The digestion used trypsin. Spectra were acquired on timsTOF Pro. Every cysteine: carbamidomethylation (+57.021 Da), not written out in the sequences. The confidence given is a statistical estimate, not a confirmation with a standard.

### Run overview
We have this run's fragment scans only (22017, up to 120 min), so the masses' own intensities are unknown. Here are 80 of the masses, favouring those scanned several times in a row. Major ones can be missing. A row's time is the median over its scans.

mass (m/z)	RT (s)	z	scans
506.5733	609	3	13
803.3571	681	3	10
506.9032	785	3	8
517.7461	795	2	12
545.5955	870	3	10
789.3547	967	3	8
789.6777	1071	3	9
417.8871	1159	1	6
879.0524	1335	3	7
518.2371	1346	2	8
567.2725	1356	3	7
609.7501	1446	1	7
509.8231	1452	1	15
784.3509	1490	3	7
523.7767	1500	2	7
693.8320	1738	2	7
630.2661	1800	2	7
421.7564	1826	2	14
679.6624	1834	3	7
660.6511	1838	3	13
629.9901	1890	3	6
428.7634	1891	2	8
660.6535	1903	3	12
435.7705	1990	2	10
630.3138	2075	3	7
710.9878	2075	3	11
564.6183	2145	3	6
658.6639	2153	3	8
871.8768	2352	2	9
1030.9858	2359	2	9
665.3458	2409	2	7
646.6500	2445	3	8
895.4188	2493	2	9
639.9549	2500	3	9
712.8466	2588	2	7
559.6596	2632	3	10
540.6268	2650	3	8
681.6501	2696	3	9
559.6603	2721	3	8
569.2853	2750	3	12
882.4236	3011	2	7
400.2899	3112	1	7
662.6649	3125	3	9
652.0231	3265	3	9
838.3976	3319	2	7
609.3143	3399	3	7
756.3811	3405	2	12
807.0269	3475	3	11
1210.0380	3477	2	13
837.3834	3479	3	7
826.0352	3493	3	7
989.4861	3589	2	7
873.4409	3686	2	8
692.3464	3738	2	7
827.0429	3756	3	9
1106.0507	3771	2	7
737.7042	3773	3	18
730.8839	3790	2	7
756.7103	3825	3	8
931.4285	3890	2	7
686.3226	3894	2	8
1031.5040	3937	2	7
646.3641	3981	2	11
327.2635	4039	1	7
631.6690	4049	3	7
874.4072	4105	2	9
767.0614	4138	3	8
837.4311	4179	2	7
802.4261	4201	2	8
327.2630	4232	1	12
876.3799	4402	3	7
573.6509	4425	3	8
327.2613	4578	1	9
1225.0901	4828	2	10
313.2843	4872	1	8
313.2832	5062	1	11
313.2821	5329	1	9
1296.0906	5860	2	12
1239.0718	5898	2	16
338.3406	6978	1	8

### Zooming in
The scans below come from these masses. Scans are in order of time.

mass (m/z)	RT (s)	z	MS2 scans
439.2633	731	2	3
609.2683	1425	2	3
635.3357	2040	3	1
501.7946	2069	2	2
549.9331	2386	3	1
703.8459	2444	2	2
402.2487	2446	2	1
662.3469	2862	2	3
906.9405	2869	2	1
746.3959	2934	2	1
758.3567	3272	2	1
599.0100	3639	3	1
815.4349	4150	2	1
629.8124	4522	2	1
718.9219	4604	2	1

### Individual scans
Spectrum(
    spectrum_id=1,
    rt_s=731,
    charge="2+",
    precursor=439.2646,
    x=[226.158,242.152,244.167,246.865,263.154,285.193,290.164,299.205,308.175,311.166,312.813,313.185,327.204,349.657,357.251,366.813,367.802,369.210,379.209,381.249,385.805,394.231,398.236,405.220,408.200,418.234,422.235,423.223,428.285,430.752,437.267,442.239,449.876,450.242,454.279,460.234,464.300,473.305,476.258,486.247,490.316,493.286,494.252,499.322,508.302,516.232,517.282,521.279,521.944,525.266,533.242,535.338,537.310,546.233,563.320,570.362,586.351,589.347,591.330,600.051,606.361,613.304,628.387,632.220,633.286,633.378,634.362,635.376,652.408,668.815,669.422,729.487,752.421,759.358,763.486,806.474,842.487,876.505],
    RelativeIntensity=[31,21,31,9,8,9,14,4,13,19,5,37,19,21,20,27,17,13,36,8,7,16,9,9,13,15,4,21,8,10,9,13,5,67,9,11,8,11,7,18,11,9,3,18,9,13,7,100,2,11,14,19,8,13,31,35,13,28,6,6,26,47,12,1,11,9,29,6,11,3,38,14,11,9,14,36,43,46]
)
What it could be:
  AHVAAALPK: 0.99
Marked peaks: 244.17: y2 | 357.25: y3 | 428.29: y4 | 499.32: y5 | 570.36: y6 | 669.42: y7 | 806.47: y8 | 308.18: b3 | 379.21: b4 | 450.24: b5 | 521.28: b6 | 634.36: b7 | 652.41: y7-NH3 | 290.16: b3-H2O | 493.29: a6 | 430.75: prec-NH3 2+ | 313.19: int VAAA | 327.20: int AAAL

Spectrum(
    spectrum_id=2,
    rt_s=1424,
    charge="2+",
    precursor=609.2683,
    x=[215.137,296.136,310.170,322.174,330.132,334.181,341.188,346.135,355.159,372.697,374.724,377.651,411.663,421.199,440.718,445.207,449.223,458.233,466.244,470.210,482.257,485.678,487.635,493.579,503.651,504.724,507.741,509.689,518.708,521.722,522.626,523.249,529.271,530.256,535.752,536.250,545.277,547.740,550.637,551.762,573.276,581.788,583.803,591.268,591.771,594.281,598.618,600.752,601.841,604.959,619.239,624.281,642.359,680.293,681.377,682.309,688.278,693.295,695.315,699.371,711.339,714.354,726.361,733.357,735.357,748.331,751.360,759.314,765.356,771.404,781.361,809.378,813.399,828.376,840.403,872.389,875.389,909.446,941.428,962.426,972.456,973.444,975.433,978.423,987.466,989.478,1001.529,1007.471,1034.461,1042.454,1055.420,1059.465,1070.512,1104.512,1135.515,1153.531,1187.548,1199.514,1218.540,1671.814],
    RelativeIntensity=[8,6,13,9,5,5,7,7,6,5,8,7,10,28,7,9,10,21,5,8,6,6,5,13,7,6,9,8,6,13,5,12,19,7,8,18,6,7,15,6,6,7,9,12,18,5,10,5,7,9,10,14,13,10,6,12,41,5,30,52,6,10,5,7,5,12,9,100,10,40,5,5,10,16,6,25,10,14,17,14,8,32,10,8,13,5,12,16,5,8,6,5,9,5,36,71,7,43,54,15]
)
What it could be:
  M[Oxidation]PTIAAM[Oxidation]CYK: 0.50
  M[Oxidation]PTLAAM[Oxidation]CYK: 0.50
The I/L forms fit the peaks equally well.
Marked peaks, taking the likeliest candidate: 310.17: y2 | 470.21: y3 | 688.28: y5 | 759.31: y6 | 872.39: y7 | 973.44: y8 | 1070.51: y9 | 535.75: y9 2+ | 530.26: b5 | 748.33: b7 | 624.28: y5-CH4SO | 695.32: y6-CH4SO | 909.45: y8-CH4SO | 600.75: prec-NH3 2+

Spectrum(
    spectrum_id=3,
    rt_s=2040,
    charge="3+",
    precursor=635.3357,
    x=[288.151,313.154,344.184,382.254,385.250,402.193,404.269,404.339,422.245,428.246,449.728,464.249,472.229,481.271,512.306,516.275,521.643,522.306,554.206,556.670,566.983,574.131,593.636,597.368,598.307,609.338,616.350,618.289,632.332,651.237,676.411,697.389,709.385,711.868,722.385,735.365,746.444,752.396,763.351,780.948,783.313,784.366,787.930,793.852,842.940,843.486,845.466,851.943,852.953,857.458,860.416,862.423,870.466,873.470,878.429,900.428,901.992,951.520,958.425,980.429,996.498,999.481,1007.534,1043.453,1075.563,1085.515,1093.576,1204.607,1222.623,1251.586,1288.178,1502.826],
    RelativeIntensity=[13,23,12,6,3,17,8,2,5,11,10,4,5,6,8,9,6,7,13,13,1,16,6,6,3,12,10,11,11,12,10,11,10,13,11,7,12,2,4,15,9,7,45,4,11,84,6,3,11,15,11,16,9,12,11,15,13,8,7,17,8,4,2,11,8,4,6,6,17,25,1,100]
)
What it could be:
  TTQAPIAQSYPLTEQKK: 0.90
Marked peaks: 746.44: y6 | 843.49: y7 | 422.25: y7 2+ | 1093.58: y9 | 1502.83: y13 | 901.99: y16 2+ | 402.19: b4 | 385.25: y3-H2O | 1075.56: y9-H2O | 1204.61: y10-NH3 | 842.94: y15-NH3 2+ | 313.15: b3-H2O | 870.47: b16-H2O 2+

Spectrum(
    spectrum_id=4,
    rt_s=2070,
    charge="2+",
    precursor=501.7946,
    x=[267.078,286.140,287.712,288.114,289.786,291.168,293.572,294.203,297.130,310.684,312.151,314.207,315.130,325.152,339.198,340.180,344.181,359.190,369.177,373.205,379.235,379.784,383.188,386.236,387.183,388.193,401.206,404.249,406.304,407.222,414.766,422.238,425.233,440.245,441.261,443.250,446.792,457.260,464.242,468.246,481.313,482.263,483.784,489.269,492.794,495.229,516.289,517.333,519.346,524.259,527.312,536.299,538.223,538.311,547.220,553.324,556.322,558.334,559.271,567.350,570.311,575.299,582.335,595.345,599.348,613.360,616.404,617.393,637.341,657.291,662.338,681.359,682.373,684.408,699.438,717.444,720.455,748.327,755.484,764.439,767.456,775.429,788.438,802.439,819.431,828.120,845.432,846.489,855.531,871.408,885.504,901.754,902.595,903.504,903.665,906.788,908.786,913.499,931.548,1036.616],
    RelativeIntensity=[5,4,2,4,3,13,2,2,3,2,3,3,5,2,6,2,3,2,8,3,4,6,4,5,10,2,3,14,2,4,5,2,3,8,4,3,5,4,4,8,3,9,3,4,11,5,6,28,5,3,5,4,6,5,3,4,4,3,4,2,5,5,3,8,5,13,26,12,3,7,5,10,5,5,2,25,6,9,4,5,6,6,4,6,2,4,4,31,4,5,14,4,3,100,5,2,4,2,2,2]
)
What it could be:
  VGETVLLSGK: 0.99
Marked peaks: 291.17: y3 | 404.25: y4 | 517.33: y5 | 616.40: y6 | 717.44: y7 | 846.49: y8 | 903.50: y9 | 286.14: b3 | 387.18: b4 | 599.35: b6 | 386.24: y4-H2O | 699.44: y7-H2O | 885.50: y9-H2O | 443.25: y9-H2O 2+ | 369.18: b4-H2O | 468.25: b5-H2O | 359.19: a4 | 492.79: prec-H2O 2+ | 314.21: int TVL

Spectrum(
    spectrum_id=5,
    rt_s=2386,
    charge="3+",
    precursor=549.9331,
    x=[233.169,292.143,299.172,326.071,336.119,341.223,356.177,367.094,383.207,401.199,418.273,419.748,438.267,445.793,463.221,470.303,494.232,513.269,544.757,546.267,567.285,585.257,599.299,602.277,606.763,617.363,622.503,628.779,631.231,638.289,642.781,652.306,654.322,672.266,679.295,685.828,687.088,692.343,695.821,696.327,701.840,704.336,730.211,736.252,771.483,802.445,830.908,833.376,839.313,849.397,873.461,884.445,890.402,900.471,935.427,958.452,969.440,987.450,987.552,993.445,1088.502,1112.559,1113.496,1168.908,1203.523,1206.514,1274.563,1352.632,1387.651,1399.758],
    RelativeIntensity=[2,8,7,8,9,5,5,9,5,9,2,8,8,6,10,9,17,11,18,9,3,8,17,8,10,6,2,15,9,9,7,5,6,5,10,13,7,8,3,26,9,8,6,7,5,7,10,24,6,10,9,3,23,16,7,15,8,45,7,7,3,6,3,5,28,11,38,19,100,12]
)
What it could be:
  FIIADTPGHEQYTR: 0.90
Marked peaks: 567.29: y4 | 696.33: y5 | 833.38: y6 | 890.40: y7 | 987.45: y8 | 494.23: y8 2+ | 1088.50: y9 | 544.76: y9 2+ | 1203.52: y10 | 602.28: y10 2+ | 1274.56: y11 | 1387.65: y12 | 463.22: y12 3+ | 679.30: y5-NH3 | 969.44: y8-H2O | 628.78: y11-H2O 2+ | 401.20: int IADT

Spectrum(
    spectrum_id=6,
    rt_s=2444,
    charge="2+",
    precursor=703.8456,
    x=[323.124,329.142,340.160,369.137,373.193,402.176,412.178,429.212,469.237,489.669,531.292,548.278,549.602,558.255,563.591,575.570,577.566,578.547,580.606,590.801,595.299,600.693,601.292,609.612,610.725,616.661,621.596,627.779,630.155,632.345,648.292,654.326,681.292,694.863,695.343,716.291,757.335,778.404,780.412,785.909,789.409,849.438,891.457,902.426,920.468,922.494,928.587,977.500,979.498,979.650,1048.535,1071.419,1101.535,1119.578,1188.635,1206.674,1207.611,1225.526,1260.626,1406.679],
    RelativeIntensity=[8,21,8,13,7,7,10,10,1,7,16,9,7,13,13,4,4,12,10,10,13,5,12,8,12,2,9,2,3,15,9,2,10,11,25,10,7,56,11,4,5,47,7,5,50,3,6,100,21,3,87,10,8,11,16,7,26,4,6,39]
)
What it could be:
  EASAAGAAFLADNAK: 0.90
Marked peaks: 778.40: y7 | 849.44: y8 | 920.47: y9 | 977.50: y10 | 1048.54: y11 | 1119.58: y12 | 558.26: b7 | 429.21: y4-H2O | 595.30: y13-NH3 2+ | 1260.63: y14-NH3 | 412.18: b5-H2O | 695.34: prec-NH3 2+ | 1406.68: prec

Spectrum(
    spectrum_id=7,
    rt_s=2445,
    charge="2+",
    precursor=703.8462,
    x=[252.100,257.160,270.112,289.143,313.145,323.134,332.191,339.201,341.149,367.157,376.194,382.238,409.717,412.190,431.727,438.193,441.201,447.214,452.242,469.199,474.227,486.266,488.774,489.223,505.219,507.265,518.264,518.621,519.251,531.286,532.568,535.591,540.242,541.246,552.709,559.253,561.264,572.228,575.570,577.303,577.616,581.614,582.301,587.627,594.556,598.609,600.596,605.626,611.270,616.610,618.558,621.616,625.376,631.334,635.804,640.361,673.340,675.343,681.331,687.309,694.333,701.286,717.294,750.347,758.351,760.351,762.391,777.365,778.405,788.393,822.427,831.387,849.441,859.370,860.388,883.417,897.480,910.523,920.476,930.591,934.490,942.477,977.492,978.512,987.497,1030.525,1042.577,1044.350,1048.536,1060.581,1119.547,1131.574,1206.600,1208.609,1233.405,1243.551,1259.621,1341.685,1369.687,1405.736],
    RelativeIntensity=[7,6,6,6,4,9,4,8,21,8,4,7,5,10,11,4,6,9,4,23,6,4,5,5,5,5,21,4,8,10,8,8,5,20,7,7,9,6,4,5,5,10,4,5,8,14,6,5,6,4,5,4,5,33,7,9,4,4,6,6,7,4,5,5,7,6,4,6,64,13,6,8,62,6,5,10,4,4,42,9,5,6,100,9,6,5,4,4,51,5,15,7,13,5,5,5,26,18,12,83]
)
The same precursor as scan 6 and at about the same time. Recurring here: that scan's y7, y8, y9, y10 and y11.
What it could be:
  EASAAGAAFLADNAK: 0.99
Marked peaks: 332.19: y3 | 447.21: y4 | 631.33: y6 | 778.41: y7 | 849.44: y8 | 920.48: y9 | 977.49: y10 | 1048.54: y11 | 1206.60: y13 | 1030.53: y11-H2O | 1259.62: y14-H2O | 469.20: b6-H2O | 540.24: b7-H2O | 611.27: b8-H2O | 758.35: b9-H2O | 1243.55: b14-NH3

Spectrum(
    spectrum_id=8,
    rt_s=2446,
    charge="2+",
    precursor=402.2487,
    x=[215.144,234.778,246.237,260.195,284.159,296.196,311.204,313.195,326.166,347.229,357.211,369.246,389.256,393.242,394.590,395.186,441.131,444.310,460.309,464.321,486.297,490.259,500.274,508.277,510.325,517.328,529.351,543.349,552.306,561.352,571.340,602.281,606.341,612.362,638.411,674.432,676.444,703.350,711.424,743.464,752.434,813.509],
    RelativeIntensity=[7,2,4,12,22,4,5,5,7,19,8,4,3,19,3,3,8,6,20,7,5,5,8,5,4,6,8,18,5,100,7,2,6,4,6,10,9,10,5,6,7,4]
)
What it could be:
  ELTLSIK: 0.99
Marked peaks: 260.20: y2 | 347.23: y3 | 460.31: y4 | 561.35: y5 | 674.43: y6 | 543.35: y5-H2O | 326.17: b3-H2O | 393.24: prec-H2O 2+

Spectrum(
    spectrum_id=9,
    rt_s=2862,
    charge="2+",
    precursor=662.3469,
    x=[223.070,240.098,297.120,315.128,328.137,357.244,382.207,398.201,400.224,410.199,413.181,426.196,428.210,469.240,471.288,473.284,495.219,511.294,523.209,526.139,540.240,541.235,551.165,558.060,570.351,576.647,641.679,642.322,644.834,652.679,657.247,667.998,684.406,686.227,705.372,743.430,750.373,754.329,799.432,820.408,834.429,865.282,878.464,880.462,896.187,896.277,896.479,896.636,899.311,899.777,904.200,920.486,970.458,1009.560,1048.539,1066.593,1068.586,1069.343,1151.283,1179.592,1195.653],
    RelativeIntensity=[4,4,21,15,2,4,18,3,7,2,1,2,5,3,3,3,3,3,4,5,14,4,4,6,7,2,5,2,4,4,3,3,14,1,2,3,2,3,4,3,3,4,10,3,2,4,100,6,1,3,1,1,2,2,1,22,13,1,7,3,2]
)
What it could be:
  EQGLPDNVNPLK: 0.99
Marked peaks: 357.24: y3 | 471.29: y4 | 570.35: y5 | 684.41: y6 | 799.43: y7 | 400.22: y7 2+ | 896.48: y8 | 1009.56: y9 | 1066.59: y10 | 315.13: b3 | 428.21: b4 | 754.33: b7 | 878.46: y8-H2O | 240.10: b2-H2O | 297.12: b3-H2O | 410.20: b4-H2O | 426.20: int PDNV | 540.24: int PDNVN

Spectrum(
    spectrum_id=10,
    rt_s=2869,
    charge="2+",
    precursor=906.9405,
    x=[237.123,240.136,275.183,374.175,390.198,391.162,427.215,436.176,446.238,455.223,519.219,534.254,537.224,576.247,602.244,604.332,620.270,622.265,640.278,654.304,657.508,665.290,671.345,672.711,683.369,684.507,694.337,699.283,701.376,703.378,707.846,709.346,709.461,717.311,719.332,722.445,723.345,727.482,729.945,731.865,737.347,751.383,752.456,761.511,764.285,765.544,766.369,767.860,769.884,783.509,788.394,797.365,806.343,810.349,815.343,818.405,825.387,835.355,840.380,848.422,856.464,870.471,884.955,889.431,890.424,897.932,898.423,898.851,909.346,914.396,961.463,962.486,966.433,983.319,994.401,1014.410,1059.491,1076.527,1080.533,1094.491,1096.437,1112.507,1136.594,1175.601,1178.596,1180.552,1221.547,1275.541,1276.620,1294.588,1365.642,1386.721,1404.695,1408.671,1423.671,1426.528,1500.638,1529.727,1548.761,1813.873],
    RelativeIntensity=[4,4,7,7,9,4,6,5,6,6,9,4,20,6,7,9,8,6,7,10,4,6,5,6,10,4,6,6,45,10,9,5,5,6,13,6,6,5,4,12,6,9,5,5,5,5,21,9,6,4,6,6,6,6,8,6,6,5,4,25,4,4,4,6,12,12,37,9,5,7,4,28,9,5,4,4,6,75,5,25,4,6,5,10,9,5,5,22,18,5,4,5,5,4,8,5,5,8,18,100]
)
What it could be:
  TYSGQTVNNFPTLDQK: 0.99
Marked peaks: 390.20: y3 | 604.33: y5 | 701.38: y6 | 962.49: y8 | 1076.53: y9 | 1175.60: y10 | 1276.62: y11 | 1404.70: y12 | 1548.76: y14 | 537.22: b5 | 737.35: b7 | 1112.51: b10 | 1423.67: b13 | 683.37: y6-H2O | 1059.49: y9-NH3 | 1386.72: y12-H2O | 694.34: y12-NH3 2+ | 766.37: y14-NH3 2+ | 391.16: b4-H2O | 519.22: b5-H2O | 620.27: b6-H2O | 719.33: b7-H2O | 1094.49: b10-H2O | 237.12: a2 | 709.35: a7 | 897.93: prec-H2O 2+ | 898.42: prec-NH3 2+ | 427.22: int PTLD

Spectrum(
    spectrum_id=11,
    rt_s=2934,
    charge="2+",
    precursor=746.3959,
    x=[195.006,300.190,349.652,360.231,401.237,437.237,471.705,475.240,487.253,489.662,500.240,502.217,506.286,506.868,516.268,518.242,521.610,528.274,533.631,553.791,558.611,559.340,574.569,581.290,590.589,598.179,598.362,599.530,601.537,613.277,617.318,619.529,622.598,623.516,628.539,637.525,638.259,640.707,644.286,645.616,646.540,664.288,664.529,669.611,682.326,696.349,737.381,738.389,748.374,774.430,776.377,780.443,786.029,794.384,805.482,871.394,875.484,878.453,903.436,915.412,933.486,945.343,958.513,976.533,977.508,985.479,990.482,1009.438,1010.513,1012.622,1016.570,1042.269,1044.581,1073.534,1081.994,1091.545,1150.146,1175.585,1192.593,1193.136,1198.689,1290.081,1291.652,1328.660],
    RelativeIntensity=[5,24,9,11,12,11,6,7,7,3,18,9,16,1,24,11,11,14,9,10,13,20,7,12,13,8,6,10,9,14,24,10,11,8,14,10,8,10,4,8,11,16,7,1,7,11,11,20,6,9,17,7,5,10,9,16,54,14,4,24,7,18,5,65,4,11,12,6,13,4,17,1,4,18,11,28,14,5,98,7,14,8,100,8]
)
What it could be:
  SIVTDTTQSAVELK: 0.99
Marked peaks: 559.34: y5 | 774.43: y7 | 875.48: y8 | 976.53: y9 | 1091.55: y10 | 1192.59: y11 | 1291.65: y12 | 300.19: b3 | 401.24: b4 | 516.27: b5 | 617.32: b6 | 958.51: y9-H2O | 1073.53: y10-H2O | 1175.59: y11-NH3 | 1328.66: b13-NH3 | 737.38: prec-H2O 2+

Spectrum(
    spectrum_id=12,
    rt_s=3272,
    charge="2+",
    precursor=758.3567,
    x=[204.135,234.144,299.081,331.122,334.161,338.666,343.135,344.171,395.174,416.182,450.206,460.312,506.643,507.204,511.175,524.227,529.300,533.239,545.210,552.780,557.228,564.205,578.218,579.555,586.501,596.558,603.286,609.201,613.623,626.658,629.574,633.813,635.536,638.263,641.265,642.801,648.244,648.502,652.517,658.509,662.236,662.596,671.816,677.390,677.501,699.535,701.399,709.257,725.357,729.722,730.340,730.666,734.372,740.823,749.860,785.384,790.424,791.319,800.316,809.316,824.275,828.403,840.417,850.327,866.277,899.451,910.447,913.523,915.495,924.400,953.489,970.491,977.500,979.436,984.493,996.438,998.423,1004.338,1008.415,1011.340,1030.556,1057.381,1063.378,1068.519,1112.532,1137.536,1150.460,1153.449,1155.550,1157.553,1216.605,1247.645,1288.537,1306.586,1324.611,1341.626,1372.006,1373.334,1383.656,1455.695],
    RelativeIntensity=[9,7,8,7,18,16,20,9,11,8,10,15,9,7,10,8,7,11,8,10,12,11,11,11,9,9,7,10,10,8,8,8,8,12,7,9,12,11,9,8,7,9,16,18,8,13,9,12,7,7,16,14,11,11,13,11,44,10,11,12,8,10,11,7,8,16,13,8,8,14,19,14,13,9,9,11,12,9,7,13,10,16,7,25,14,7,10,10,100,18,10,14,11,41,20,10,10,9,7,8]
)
What it could be:
  SSWSDYNTDLISK: 0.99
Marked peaks: 234.14: y2 | 460.31: y4 | 790.42: y7 | 953.49: y8 | 1068.52: y9 | 1155.55: y10 | 1341.63: y11 | 1137.54: y10-H2O | 1324.61: y11-NH3 | 343.14: b3-H2O | 331.12: int NTD

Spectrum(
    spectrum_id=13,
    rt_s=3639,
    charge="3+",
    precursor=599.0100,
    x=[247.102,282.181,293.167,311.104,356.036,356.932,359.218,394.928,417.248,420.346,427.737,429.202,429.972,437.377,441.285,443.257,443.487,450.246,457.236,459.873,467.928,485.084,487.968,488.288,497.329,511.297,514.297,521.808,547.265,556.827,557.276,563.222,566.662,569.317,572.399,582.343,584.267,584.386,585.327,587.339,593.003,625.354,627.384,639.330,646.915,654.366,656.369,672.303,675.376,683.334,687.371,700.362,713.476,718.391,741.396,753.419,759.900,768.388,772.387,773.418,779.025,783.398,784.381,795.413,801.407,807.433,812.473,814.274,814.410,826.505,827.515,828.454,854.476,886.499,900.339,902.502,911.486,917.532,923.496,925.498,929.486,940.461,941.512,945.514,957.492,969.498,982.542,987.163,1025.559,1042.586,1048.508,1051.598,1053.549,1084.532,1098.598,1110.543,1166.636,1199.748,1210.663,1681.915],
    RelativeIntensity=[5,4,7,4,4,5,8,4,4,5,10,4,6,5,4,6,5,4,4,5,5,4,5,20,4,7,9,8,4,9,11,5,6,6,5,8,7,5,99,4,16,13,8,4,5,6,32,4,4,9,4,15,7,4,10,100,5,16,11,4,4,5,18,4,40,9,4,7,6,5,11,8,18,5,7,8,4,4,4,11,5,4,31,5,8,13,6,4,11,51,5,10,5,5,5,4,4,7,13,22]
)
What it could be:
  IKPFLINDTPAPAIER: 0.99
Marked peaks: 417.25: y3 | 488.29: y4 | 585.33: y5 | 293.17: y5 2+ | 656.37: y6 | 753.42: y7 | 854.48: y8 | 427.74: y8 2+ | 969.50: y9 | 1681.92: y15 | 826.51: b7 | 1042.59: b9 | 521.81: b9 2+ | 1210.66: b11 | 654.37: b12 2+ | 639.33: y6-NH3 | 1025.56: b9-NH3 | 593.00: prec-H2O 3+ | 282.18: int PAI | 700.36: int PFLIND

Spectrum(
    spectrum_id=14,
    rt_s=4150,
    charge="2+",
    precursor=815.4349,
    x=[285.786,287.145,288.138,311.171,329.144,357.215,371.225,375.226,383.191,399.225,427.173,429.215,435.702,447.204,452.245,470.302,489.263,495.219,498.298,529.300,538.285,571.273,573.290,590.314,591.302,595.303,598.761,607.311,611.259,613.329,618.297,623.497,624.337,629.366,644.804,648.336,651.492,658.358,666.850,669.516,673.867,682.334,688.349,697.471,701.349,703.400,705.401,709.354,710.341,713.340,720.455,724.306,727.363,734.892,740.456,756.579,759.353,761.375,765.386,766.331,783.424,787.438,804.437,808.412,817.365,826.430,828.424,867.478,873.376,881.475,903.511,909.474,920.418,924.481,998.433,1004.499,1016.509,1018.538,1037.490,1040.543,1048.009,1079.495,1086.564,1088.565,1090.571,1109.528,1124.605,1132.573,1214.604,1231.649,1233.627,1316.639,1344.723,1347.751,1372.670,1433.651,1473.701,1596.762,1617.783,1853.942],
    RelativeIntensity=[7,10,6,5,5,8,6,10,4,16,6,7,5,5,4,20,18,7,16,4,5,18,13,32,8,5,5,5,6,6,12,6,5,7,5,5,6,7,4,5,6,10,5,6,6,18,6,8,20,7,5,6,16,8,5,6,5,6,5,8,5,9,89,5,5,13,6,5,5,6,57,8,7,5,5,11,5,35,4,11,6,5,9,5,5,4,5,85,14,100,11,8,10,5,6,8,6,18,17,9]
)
What it could be:
  GDIIVNDVTLTNDLK: 0.99
Marked peaks: 375.23: y3 | 489.26: y4 | 590.31: y5 | 703.40: y6 | 804.44: y7 | 903.51: y8 | 1018.54: y9 | 1132.57: y10 | 1231.65: y11 | 1344.72: y12 | 399.23: b4 | 498.30: b5 | 727.36: b7 | 826.43: b8 | 1040.54: b10 | 357.22: y3-H2O | 573.29: y5-NH3 | 1214.60: y11-NH3 | 595.30: b6-NH3 | 709.35: b7-H2O | 710.34: b7-NH3 | 808.41: b8-H2O | 909.47: b9-H2O | 1124.61: b11-NH3 | 371.23: a4 | 329.14: int VND

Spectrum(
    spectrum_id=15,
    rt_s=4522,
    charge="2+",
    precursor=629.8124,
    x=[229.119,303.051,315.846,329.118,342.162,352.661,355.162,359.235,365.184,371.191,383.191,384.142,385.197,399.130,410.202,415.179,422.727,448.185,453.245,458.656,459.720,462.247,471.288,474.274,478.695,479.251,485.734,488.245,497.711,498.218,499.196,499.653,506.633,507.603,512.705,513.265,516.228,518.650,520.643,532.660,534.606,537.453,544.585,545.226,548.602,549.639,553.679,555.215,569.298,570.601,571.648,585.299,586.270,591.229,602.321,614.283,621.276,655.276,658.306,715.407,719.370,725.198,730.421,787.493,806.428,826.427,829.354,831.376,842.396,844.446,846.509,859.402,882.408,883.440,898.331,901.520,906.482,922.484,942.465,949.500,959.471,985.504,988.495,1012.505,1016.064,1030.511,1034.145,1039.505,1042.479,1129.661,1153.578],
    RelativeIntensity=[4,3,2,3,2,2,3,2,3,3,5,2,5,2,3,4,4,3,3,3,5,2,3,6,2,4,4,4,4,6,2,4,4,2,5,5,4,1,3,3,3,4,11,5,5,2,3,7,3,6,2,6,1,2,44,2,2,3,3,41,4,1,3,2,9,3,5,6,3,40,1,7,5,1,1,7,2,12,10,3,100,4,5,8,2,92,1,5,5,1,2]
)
What it could be:
  DLADEIQDLAR: 0.99
Marked peaks: 359.24: y3 | 602.32: y5 | 715.41: y6 | 844.45: y7 | 422.73: y7 2+ | 959.47: y8 | 1030.51: y9 | 229.12: b2 | 415.18: b4 | 585.30: y5-NH3 | 826.43: y7-H2O | 1012.51: y9-H2O | 371.19: int EIQ

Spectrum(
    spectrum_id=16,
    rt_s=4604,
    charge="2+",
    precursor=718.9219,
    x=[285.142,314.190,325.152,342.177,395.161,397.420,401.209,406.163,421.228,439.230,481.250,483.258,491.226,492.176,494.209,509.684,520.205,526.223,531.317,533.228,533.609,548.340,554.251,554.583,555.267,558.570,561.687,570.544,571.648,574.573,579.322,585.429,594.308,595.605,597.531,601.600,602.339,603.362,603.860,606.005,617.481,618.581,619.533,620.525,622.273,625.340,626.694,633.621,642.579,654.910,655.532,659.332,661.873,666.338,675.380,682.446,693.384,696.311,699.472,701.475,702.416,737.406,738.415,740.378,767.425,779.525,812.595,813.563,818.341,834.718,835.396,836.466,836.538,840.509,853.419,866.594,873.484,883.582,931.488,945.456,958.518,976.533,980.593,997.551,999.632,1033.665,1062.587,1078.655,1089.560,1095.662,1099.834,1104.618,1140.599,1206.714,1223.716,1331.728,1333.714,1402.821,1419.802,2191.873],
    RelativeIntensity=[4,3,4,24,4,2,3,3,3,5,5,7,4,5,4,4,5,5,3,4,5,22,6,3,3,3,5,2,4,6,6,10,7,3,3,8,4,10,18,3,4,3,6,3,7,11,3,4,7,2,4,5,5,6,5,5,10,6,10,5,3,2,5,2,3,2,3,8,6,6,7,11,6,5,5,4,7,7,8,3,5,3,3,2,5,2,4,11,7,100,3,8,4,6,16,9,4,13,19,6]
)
What it could be:
  VNQPDALNLLVLK: 0.99
Marked peaks: 585.43: y5 | 699.47: y6 | 883.58: y8 | 1095.66: y10 | 548.34: y10 2+ | 1223.72: y11 | 342.18: b3 | 439.23: b4 | 554.25: b5 | 682.45: y6-NH3 | 980.59: y9-H2O | 1078.66: y10-NH3 | 1206.71: y11-NH3 | 603.36: y11-H2O 2+ | 603.86: y11-NH3 2+ | 325.15: b3-NH3 | 835.40: b8-NH3

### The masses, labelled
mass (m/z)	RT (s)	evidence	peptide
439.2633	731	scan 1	AHVAAALPK
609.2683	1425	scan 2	M[Oxidation]PTIAAM[Oxidation]CYK (I or L uncertain)
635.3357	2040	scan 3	TTQAPIAQSYPLTEQKK
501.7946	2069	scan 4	VGETVLLSGK
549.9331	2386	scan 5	FIIADTPGHEQYTR
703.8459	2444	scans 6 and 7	EASAAGAAFLADNAK
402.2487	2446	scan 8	ELTLSIK
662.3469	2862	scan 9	EQGLPDNVNPLK
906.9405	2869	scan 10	TYSGQTVNNFPTLDQK
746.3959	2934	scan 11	SIVTDTTQSAVELK
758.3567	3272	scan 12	SSWSDYNTDLISK
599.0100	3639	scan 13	IKPFLINDTPAPAIER
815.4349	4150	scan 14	GDIIVNDVTLTNDLK
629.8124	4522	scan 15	DLADEIQDLAR
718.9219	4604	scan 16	VNQPDALNLLVLK